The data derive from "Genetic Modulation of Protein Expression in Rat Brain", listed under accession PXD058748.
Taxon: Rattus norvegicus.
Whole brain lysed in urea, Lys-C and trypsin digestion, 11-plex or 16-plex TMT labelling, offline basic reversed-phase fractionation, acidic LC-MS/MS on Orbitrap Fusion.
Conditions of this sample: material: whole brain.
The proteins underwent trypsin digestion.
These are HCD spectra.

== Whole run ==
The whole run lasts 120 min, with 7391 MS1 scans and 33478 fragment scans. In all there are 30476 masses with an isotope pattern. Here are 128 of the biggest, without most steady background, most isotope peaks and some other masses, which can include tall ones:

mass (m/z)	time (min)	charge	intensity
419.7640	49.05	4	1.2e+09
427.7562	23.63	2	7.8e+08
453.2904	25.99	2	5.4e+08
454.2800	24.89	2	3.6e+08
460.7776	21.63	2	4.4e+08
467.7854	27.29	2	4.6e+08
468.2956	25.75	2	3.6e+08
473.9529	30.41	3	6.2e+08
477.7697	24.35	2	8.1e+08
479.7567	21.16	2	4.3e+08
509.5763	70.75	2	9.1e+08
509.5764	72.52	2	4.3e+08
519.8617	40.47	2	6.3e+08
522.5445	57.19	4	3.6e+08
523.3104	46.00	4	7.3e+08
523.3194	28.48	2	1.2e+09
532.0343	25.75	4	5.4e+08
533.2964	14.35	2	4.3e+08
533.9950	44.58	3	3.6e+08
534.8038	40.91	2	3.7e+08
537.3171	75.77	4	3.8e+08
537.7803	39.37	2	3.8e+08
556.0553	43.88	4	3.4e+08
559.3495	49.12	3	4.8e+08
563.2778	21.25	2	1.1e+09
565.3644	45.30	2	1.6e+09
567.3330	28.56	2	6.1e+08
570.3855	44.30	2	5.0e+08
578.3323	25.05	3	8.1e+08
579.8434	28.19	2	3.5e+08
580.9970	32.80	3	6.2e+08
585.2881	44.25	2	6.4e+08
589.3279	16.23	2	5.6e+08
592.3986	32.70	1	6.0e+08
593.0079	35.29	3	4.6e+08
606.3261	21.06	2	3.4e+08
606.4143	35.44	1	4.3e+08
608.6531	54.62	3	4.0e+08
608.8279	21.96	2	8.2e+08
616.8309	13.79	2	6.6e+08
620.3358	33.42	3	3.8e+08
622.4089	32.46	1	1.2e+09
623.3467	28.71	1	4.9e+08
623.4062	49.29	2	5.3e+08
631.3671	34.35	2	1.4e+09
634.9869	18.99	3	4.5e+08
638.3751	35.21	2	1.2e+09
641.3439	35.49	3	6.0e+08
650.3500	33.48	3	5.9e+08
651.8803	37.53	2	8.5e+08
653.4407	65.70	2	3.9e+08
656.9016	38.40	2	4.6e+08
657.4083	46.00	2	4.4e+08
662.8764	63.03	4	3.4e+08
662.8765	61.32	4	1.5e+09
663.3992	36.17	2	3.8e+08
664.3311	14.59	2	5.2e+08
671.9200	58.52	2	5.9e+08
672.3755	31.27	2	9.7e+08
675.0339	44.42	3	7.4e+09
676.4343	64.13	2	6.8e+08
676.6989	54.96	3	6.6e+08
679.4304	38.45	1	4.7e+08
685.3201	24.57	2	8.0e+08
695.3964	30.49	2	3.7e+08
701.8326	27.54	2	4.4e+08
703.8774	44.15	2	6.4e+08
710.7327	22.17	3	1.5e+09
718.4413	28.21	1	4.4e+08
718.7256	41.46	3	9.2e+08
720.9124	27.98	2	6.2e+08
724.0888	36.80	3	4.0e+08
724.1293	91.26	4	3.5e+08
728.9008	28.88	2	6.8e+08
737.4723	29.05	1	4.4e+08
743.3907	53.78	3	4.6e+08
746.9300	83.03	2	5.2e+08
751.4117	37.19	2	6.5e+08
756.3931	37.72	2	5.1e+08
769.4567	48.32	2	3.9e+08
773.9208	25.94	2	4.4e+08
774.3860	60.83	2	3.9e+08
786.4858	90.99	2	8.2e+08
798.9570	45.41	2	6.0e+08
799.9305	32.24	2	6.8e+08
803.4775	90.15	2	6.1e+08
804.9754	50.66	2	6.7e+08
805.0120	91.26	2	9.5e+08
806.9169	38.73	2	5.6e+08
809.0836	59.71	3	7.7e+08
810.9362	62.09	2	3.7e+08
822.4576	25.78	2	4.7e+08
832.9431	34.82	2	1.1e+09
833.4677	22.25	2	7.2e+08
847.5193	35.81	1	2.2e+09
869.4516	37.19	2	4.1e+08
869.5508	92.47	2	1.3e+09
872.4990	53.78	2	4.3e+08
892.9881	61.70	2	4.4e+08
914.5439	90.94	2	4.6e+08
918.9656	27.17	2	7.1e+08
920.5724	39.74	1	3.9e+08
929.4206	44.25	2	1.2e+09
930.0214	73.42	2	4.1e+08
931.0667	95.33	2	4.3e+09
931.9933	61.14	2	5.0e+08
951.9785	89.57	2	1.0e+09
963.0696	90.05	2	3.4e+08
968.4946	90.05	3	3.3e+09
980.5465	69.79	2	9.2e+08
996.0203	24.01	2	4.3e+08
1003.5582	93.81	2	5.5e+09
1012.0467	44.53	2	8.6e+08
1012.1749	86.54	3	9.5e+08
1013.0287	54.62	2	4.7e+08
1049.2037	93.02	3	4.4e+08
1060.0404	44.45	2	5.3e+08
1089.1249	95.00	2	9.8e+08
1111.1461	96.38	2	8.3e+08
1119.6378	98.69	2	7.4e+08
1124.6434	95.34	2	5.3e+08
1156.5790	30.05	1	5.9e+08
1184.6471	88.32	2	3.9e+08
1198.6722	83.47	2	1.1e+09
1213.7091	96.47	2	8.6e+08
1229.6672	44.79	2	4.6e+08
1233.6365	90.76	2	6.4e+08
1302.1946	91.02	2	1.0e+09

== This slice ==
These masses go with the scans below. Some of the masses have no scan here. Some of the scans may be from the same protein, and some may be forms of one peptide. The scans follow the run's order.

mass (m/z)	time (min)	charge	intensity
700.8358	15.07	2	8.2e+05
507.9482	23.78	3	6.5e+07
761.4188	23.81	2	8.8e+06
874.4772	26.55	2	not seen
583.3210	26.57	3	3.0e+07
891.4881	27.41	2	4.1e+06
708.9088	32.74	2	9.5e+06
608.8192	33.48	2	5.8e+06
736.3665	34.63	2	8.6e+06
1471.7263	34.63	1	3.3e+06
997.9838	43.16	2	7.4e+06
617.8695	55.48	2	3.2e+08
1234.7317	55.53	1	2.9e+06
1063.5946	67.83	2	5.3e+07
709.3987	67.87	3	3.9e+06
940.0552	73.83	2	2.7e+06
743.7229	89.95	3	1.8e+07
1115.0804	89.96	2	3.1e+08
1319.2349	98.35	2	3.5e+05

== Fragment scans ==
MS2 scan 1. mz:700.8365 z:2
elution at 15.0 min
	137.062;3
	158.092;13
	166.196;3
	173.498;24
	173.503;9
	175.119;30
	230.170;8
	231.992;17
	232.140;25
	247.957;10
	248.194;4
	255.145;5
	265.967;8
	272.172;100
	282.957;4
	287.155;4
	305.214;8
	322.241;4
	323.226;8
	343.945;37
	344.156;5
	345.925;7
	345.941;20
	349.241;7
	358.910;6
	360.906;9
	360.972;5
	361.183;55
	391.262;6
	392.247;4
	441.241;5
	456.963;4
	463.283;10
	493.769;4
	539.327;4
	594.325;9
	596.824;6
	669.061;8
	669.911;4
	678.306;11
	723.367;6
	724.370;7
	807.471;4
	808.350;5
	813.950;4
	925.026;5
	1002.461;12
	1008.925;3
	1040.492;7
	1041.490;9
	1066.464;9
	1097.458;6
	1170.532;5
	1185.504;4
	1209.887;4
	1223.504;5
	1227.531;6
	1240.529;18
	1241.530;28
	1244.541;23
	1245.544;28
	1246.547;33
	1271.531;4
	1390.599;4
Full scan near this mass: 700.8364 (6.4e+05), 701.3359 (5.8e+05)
Suggested sequence: (+304.21)-SAMETTDEGR - 99%
Assignments:
y1-NH3: 158.092
y1: 175.119
y2: 232.140
tag ion: 305.214
y3-NH3: 344.156
y3: 361.183
b1: 392.247
b2: 463.283
b3: 594.325
y6: 678.306
b4: 723.367
b7: 1040.492

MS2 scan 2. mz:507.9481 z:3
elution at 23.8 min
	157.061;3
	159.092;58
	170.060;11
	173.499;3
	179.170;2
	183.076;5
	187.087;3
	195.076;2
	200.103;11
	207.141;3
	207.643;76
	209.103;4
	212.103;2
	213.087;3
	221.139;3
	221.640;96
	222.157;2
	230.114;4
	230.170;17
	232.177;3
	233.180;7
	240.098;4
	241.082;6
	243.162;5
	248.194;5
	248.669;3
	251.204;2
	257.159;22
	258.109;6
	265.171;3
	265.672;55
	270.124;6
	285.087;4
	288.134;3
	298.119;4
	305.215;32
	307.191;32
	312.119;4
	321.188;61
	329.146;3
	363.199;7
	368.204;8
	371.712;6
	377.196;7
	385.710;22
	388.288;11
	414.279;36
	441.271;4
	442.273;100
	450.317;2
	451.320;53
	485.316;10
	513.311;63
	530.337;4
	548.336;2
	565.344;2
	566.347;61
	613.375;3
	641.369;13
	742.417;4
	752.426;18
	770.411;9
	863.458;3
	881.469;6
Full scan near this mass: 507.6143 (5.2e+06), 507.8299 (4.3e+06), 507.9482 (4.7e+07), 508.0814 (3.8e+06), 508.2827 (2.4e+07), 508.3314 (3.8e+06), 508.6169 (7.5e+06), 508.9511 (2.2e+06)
Suggested sequence: (+304.21)-HAQEWDK(+304.21) - 99%
Assignments:
imm(W): 159.092
int(AQ): 200.103
b1(2+): 221.640
int(QE-CO): 230.114
int(QE-H2O): 240.098
b2(2+): 257.159
int(QE): 258.109
tag ion: 305.215
b3(2+): 321.188
int(AQE): 329.146
y3-NH3(2+): 368.204
b4-NH3(2+): 377.196
b4(2+): 385.710
a1: 414.279
b1: 442.273
y1: 451.320
a2: 485.316
b2: 513.311
y2-H2O: 548.336
y2: 566.347
a3: 613.375
b3: 641.369
a4: 742.417
y3: 752.426
b4: 770.411
y4-H2O: 863.458
y4: 881.469

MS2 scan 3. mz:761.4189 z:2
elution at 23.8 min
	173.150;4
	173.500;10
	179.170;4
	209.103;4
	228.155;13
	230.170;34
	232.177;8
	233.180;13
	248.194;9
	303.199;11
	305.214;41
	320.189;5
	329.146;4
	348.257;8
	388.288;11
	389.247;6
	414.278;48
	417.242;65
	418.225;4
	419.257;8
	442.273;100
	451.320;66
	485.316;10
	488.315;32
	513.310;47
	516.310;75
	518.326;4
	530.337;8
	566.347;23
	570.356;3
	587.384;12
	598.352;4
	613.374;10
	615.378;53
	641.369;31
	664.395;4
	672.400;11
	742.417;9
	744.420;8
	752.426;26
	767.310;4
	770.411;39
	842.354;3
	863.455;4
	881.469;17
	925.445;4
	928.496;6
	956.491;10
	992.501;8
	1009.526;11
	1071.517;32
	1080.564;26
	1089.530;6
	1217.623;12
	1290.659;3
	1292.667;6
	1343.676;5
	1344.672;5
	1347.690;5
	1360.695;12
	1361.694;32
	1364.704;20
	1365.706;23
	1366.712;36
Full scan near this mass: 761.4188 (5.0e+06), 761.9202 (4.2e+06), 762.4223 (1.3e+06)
Same neutral mass as scan 2, in a different charge state and at about the same time. Recurring here: scan 2's b1, b2, b3, b4, y1, y2, y3 and y4.
Suggested sequence: (+304.21)-HAQEWDK(+304.21) - 99%
Assignments:
tag ion: 305.214
int(AQE): 329.146
a1: 414.278
b1: 442.273
y1: 451.320
a2: 485.316
b2: 513.310
y2: 566.347
a3: 613.374
b3: 641.369
a4: 742.417
y3: 752.426
b4: 770.411
y4-H2O: 863.455
y4: 881.469
a5: 928.496
b5: 956.491
y5-NH3: 992.501
y5: 1009.526
b6: 1071.517
y6: 1080.564

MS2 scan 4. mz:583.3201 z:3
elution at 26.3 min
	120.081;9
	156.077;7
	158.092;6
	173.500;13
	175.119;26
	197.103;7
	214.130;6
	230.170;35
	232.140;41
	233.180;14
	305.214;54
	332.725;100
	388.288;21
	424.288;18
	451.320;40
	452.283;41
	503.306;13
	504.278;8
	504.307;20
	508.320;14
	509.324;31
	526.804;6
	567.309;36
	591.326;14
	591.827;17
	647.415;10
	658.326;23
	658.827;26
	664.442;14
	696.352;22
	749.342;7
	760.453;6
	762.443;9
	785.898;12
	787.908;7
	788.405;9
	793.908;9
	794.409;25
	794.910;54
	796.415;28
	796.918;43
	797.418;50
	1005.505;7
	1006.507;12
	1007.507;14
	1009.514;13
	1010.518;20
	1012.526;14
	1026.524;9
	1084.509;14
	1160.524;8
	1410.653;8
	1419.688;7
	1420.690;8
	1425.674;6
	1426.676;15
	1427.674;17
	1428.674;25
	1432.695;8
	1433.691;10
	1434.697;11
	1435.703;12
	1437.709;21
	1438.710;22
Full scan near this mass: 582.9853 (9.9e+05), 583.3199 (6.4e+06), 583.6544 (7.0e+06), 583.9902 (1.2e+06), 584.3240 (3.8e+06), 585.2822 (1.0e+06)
Suggested sequence: (+304.21)-FDETTADGRK(+304.21) - 99%
Assignments:
imm(F): 120.081
tag ion: 305.214
y3(2+): 332.725
a1: 424.288
y1: 451.320
b1: 452.283
y7(2+): 526.804
b2: 567.309
y8(2+): 591.326
y8(2+) M+1: 591.827
y3-NH3: 647.415
y3: 664.442
b3: 696.352
y4-NH3: 762.443
b7: 1084.509

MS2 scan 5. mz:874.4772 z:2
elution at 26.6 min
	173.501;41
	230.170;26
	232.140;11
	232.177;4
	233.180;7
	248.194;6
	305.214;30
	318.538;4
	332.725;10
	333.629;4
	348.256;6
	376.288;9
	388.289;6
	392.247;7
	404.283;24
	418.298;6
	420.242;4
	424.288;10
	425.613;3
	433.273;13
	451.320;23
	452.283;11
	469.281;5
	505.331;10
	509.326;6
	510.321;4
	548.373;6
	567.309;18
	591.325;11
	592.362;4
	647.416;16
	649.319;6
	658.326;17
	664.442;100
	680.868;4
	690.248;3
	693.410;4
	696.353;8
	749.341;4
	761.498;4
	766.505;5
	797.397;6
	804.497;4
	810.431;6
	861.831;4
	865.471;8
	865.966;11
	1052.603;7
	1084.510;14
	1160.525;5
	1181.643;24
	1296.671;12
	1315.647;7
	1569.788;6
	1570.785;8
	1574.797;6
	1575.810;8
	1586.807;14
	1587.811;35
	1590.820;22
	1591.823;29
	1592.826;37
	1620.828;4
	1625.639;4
The same neutral mass as scan 4, in a different charge state and at about the same time. The peaks in common include that scan's b1, b2, b3, b7, y1, y3 and y8(2+).
Suggested sequence: (+304.21)-FDETTADGRK(+304.21) - 99%
Assignments:
tag ion: 305.214
a1: 424.288
y1: 451.320
b1: 452.283
b2: 567.309
y8(2+): 591.325
y3-NH3: 647.416
b9(2+): 649.319
y3: 664.442
b3: 696.353
b4: 797.397
precursor-H2O(2+): 865.471
precursor-NH3(2+): 865.966
y7: 1052.603
b7: 1084.510
y8: 1181.643
y9: 1296.671

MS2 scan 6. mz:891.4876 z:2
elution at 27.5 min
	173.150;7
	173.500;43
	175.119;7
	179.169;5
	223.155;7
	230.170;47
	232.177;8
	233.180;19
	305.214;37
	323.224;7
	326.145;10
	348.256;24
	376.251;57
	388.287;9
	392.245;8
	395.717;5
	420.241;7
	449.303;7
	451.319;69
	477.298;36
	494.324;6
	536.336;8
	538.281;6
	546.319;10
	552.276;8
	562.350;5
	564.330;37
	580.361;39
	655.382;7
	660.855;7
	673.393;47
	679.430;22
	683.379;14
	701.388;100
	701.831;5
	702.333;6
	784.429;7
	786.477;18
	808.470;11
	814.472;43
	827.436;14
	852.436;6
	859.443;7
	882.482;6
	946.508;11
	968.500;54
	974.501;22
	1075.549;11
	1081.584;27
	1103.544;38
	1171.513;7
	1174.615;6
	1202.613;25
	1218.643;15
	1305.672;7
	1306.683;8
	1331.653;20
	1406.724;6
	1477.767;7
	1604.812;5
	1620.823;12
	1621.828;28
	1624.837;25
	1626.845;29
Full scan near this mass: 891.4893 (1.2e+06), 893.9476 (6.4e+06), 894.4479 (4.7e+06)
Suggested sequence: (+304.21)-ATSHIC(+57.02)EVEK(+304.21) - 99%
Assignments:
tag ion: 305.214
int(TSH): 326.145
a1: 348.256
b1: 376.251
a2: 449.303
y1: 451.319
b2: 477.298
a3: 536.336
b3-H2O: 546.319
b7(2+): 552.276
y2-H2O: 562.350
b3: 564.330
y2: 580.361
a4: 673.393
y3: 679.430
b4-H2O: 683.379
b4: 701.388
a5: 786.477
y4: 808.470
b5: 814.472
precursor-H2O(2+): 882.482
a6: 946.508
y5: 968.500
b6: 974.501
a7: 1075.549
y6: 1081.584
b7: 1103.544
a8: 1174.615
b8: 1202.613
y7: 1218.643
y8: 1305.672
y8 M+1: 1306.683
b9: 1331.653
y9: 1406.724

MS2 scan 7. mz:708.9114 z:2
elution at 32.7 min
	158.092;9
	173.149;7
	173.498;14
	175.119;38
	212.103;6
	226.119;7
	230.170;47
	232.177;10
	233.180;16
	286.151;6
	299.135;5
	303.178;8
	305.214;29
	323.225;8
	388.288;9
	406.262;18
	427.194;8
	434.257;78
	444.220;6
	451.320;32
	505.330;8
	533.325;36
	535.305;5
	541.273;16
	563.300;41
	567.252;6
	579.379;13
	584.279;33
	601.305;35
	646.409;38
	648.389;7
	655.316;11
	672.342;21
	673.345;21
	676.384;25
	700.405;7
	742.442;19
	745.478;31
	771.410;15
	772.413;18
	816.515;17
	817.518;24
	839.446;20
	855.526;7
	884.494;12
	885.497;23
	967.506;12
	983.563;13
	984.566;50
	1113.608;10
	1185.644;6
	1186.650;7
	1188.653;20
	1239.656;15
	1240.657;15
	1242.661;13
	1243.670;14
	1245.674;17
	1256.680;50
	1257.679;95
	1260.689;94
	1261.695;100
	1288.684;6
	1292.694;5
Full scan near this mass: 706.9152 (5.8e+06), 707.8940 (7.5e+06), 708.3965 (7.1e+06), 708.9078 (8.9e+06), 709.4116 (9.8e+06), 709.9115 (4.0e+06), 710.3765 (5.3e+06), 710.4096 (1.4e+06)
Suggested sequence: (+304.21)-EVLVAPGGSQR - 99%
Assignments:
y1-NH3: 158.092
y1: 175.119
int(PGG): 212.103
int(APG): 226.119
y2-NH3: 286.151
int(PGGS): 299.135
y2: 303.178
tag ion: 305.214
a1: 406.262
int(PGGSQ): 427.194
b1: 434.257
a2: 505.330
b2: 533.325
y6-NH3: 584.279
y6: 601.305
b3: 646.409
y7-NH3: 655.316
y7: 672.342
b4: 745.478
y8: 771.410
b5: 816.515
y9: 884.494
y10: 983.563

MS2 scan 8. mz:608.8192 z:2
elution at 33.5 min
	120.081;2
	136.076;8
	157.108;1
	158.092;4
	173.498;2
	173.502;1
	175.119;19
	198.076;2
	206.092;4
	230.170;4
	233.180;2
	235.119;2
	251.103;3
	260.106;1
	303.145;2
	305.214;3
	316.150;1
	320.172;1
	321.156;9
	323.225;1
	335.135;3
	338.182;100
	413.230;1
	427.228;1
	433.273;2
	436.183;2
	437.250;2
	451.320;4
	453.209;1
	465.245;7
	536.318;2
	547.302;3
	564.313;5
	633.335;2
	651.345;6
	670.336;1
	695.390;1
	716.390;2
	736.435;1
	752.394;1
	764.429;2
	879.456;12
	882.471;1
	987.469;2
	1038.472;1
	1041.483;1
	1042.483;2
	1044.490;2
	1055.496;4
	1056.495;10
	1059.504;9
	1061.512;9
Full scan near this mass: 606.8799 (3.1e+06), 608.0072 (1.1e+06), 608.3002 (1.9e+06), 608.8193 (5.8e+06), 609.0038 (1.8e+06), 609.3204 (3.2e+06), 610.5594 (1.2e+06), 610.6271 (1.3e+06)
Suggested sequence: (+304.21)-C(+57.02)VSIDYR - 85%
Assignments:
imm(Y): 136.076
y1-H2O: 157.108
y1-NH3: 158.092
y1: 175.119
tag ion: 305.214
int(SID): 316.150
y2-H2O: 320.172
y2-NH3: 321.156
y2: 338.182
y3-NH3: 436.183
a1: 437.250
y3: 453.209
b1: 465.245
a2: 536.318
b2: 564.313
b3-H2O: 633.335
b3: 651.345
a4: 736.435
y6: 752.394
b4: 764.429
b5: 879.456

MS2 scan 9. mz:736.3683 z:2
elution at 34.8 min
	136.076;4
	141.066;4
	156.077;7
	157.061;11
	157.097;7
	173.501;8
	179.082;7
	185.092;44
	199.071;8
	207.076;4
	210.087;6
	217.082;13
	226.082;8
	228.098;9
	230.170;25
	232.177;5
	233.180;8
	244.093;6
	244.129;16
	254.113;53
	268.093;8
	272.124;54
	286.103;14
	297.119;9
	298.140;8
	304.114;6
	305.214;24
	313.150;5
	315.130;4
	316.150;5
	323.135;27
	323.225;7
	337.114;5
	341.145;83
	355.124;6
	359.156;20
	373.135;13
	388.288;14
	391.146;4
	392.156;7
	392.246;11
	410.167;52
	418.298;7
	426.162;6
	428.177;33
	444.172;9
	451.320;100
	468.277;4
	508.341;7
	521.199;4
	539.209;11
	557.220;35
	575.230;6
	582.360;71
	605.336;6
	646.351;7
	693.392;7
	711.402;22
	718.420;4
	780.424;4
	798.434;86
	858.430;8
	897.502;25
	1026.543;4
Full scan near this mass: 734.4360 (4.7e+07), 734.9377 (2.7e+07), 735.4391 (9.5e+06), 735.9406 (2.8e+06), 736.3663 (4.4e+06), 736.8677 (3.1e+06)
Suggested sequence: (+42.01)-AASSSEVSEMK(+304.21) - 99%
Assignments:
a2: 157.097
b2: 185.092
int(SE-H2O): 199.071
int(SE): 217.082
a3: 244.129
b3-H2O: 254.113
b3: 272.124
int(SSE-H2O): 286.103
int(SEV-H2O): 298.140
int(SSE): 304.114
tag ion: 305.214
int(SEV): 316.150
b4-H2O: 341.145
b4: 359.156
int(SSSE): 391.146
b5-H2O: 428.177
y1: 451.320
b6-H2O: 557.220
b6: 575.230
y2: 582.360
y3-H2O: 693.392
y3: 711.402
y4-H2O: 780.424
y4: 798.434
y5: 897.502
y6: 1026.543

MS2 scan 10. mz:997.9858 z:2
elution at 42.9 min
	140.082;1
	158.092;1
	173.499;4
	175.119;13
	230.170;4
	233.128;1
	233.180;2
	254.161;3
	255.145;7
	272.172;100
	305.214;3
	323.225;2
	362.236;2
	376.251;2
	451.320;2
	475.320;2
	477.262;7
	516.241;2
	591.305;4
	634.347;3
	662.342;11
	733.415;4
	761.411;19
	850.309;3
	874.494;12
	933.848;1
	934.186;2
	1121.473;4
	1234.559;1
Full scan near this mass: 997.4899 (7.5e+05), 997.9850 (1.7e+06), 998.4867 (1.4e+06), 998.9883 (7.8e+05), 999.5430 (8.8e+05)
Suggested sequence: (+304.21)-GDNAVIPYETDEDPR - 99%
Assignments:
y1-NH3: 158.092
y1: 175.119
y2-H2O: 254.161
y2-NH3: 255.145
y2: 272.172
tag ion: 305.214
b1: 362.236
b2: 477.262
y4: 516.241
b3: 591.305
a4: 634.347
b4: 662.342
a5: 733.415
b5: 761.411
b6: 874.494
y9: 1121.473
y10: 1234.559

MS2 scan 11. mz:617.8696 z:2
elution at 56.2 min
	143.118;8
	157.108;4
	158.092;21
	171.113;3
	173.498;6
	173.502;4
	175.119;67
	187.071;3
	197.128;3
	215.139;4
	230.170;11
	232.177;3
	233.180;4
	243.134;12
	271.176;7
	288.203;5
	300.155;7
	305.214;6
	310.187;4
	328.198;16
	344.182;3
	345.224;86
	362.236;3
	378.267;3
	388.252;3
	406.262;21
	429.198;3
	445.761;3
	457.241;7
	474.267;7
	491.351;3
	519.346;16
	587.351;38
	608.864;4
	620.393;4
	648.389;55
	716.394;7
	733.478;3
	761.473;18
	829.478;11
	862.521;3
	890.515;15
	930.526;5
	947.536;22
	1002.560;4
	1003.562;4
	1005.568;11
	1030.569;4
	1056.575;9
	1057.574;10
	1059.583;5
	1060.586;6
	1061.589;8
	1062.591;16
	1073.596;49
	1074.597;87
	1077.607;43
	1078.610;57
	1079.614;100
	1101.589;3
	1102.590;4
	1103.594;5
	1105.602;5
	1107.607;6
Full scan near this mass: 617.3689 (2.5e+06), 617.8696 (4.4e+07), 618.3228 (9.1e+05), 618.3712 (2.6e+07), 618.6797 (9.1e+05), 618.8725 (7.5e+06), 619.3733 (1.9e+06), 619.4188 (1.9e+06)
Suggested sequence: (+304.21)-TIEIEGLR - 99%
Assignments:
int(GL-CO): 143.118
y1-H2O: 157.108
y1-NH3: 158.092
int(GL): 171.113
y1: 175.119
int(EG): 187.071
int(IE-CO): 215.139
int(IE): 243.134
y2-NH3: 271.176
y2: 288.203
int(IEG): 300.155
tag ion: 305.214
y3-NH3: 328.198
y3: 345.224
a1: 378.267
b1: 406.262
int(EIEG): 429.198
y4-NH3: 457.241
y4: 474.267
a2: 491.351
b2: 519.346
y5: 587.351
precursor-H2O(2+): 608.864
a3: 620.393
b3: 648.389
y6: 716.394
a4: 733.478
b4: 761.473
y7: 829.478
a5: 862.521
b5: 890.515
b6: 947.536

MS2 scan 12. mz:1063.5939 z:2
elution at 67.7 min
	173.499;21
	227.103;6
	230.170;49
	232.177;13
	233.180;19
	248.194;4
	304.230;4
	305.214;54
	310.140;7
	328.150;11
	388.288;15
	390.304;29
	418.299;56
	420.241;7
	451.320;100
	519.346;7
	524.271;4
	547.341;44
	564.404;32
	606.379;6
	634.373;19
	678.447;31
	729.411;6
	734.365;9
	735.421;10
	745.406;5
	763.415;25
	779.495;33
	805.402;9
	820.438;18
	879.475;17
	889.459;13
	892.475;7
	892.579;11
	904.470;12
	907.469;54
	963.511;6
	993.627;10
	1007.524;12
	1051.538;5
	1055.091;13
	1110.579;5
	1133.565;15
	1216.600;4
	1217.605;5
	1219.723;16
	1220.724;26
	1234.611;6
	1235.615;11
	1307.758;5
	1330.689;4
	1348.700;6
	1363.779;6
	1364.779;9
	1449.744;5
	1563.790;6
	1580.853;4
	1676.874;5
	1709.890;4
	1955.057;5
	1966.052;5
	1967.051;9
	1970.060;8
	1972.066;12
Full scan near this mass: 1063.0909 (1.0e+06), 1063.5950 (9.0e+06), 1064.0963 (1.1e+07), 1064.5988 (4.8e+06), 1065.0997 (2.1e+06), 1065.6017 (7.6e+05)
Suggested sequence: (+304.21)-LESEGSPETLTNLK(+304.21) - 99%
Assignments:
int(PE): 227.103
tag ion: 305.214
int(PET-H2O): 310.140
int(PET): 328.150
a1: 390.304
b1: 418.299
y1: 451.320
a2: 519.346
b2: 547.341
y2: 564.404
a3: 606.379
b3: 634.373
y3: 678.447
a4: 735.421
b4-H2O: 745.406
b4: 763.415
y4: 779.495
b5: 820.438
a6: 879.475
b6-H2O: 889.459
y5: 892.579
b6: 907.469
y6: 993.627
precursor-NH3(2+): 1055.091
b8: 1133.565
b9-H2O: 1216.600
b9-H2O M+1: 1217.605
y8: 1219.723
b9: 1234.611
y10: 1363.779
y10 M+1: 1364.779

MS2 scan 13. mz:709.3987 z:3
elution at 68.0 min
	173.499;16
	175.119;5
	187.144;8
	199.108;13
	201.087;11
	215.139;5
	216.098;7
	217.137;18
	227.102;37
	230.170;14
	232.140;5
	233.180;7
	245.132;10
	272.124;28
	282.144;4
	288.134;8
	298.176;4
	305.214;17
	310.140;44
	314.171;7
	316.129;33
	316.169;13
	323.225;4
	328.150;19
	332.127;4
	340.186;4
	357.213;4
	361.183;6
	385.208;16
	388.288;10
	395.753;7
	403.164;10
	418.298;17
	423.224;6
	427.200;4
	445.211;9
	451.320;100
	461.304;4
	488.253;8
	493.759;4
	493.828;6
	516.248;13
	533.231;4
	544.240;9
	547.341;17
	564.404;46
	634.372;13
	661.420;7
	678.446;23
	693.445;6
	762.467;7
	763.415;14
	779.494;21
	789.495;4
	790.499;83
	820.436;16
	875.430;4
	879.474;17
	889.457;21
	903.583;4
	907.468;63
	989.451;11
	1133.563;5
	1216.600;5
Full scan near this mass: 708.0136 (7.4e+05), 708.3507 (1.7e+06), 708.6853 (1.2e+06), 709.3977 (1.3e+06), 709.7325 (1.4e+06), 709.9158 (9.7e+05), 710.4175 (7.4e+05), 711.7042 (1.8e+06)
The same neutral mass as scan 12, in a different charge state and at about the same time. Shared peaks include that scan's b4, b5, b6, b8, y1, y2, y3 and y4.
Suggested sequence: (+304.21)-LESEGSPETLTNLK(+304.21) - 99%
Assignments:
tag ion: 305.214
int(PET-H2O): 310.140
int(PET): 328.150
b1: 418.298
y1: 451.320
b2: 547.341
y2: 564.404
b3: 634.372
y3-NH3: 661.420
y3: 678.446
y4-NH3: 762.467
b4: 763.415
y4: 779.494
b5: 820.436
a6: 879.474
b6-H2O: 889.457
b6: 907.468
b8: 1133.563
b9-H2O: 1216.600

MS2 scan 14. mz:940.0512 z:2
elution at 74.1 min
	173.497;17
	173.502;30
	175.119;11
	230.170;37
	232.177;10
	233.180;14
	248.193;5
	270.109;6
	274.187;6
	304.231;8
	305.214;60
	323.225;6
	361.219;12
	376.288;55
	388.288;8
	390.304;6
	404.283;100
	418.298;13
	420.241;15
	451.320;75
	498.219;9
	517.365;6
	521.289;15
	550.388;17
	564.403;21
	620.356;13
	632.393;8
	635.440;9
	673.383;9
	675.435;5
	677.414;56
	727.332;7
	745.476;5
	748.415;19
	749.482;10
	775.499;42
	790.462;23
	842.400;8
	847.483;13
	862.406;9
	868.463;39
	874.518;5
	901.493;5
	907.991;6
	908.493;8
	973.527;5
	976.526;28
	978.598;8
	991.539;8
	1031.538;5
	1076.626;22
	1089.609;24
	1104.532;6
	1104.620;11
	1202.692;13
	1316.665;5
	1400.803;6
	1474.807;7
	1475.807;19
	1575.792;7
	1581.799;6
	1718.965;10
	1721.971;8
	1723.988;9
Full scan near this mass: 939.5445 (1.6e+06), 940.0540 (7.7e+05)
Suggested sequence: (+304.21)-DTVQVELIPEK(+304.21) - 99%
Assignments:
tag ion: 305.214
b1: 420.241
y1: 451.320
b2: 521.289
b3: 620.356
y3: 677.414
b4: 748.415
b5: 847.483
b6: 976.526
b7: 1089.609
b8: 1202.692
Likely co-fragmented peptide: (+304.21)-VPGDIDEVNALK(+304.21), 2+, precursor 939.54. Ions: y2 564.403, y3 635.440, b4 673.383, y4 749.482, b6 901.493, y11 1474.807

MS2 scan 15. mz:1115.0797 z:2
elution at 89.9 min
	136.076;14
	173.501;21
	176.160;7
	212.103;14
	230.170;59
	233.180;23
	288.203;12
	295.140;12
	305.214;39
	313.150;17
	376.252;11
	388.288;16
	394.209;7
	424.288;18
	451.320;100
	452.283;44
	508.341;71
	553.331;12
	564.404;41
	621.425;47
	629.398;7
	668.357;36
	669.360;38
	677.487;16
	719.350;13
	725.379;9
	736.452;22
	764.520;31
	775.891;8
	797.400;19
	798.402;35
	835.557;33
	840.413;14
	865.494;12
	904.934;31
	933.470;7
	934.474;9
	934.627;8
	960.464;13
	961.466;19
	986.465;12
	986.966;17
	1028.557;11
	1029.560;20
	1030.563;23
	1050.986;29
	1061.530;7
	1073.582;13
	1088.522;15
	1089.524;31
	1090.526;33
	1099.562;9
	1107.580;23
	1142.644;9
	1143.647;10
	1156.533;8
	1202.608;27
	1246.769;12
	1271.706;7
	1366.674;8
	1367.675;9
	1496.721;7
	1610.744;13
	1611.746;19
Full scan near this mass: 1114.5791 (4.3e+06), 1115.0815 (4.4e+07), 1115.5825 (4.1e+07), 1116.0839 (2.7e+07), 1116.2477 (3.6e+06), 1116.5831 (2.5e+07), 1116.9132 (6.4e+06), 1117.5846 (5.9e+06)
Suggested sequence: (+304.21)-FTDEYQLYEDIGK(+304.21) - 99%
Assignments:
imm(Y): 136.076
tag ion: 305.214
a1: 424.288
y1: 451.320
b1: 452.283
y2: 508.341
b2: 553.331
y3: 621.425
b3: 668.357
y4: 736.452
b4: 797.400
y5: 865.494
b5: 960.464
y6: 1028.557
b6: 1088.522

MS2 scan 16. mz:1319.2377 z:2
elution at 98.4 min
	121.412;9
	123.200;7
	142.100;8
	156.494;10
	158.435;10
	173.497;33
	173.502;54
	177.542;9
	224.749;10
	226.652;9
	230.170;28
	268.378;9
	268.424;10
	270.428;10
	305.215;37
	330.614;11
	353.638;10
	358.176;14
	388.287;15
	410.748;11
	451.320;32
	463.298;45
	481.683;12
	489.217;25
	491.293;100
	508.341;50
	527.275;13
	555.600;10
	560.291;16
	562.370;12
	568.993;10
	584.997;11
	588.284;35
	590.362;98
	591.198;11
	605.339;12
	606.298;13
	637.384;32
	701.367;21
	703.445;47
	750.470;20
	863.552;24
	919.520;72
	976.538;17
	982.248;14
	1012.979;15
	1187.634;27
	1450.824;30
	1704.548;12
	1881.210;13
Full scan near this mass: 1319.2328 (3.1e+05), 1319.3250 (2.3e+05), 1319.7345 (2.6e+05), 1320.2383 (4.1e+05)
Suggested sequence: (+304.21)-WVLTDGPNPPYMVLLEGK(+304.21) - 99%
Assignments:
tag ion: 305.215
int(PPY): 358.176
y1: 451.320
a1: 463.298
int(PPYM): 489.217
b1: 491.293
y2: 508.341
a2: 562.370
int(PPYMV): 588.284
b2: 590.362
y3: 637.384
int(PPYMVL): 701.367
b3: 703.445
y4: 750.470
y5: 863.552
b5: 919.520
b6: 976.538
b8: 1187.634
y10: 1450.824

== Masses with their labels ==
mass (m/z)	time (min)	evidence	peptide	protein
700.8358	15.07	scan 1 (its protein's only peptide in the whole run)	(+304.21)-SAMETTDEGR	Rb1cc1 (rests on one peptide)
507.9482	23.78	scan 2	(+304.21)-HAQEWDK(+304.21)	Maoa
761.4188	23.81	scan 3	(+304.21)-HAQEWDK(+304.21)	Maoa
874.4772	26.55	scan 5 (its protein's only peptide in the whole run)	(+304.21)-FDETTADGRK(+304.21)	Fabp5 (rests on one peptide)
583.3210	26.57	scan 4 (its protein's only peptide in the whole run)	(+304.21)-FDETTADGRK(+304.21)	Fabp5 (rests on one peptide)
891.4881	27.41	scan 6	(+304.21)-ATSHIC(+57.02)EVEK(+304.21)	Clip2
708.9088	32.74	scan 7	(+304.21)-EVLVAPGGSQR	Cadps2
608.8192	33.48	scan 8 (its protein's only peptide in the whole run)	(+304.21)-C(+57.02)VSIDYR	Adgrb1 (rests on one peptide)
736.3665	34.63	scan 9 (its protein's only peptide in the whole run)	(+42.01)-AASSSEVSEMK(+304.21)	Prrt2 (rests on one peptide)
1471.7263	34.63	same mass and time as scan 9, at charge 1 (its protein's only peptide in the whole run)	(+42.01)-AASSSEVSEMK(+304.21)	Prrt2 (rests on one peptide)
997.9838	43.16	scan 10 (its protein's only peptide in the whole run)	(+304.21)-GDNAVIPYETDEDPR	Arhgap35 (rests on one peptide)
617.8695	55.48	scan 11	(+304.21)-TIEIEGLR	Ina
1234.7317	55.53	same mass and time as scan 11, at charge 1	(+304.21)-TIEIEGLR	Ina
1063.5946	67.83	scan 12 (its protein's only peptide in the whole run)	(+304.21)-LESEGSPETLTNLK(+304.21)	Hacd3 (rests on one peptide)
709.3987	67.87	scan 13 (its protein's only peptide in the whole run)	(+304.21)-LESEGSPETLTNLK(+304.21)	Hacd3 (rests on one peptide)
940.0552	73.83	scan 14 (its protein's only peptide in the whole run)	(+304.21)-DTVQVELIPEK(+304.21)	Snx8 (rests on one peptide)
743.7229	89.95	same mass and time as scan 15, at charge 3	(+304.21)-FTDEYQLYEDIGK(+304.21)	Camk2b
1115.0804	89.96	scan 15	(+304.21)-FTDEYQLYEDIGK(+304.21)	Camk2b
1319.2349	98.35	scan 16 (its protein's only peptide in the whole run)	(+304.21)-WVLTDGPNPPYMVLLEGK(+304.21)	Ncstn (rests on one peptide)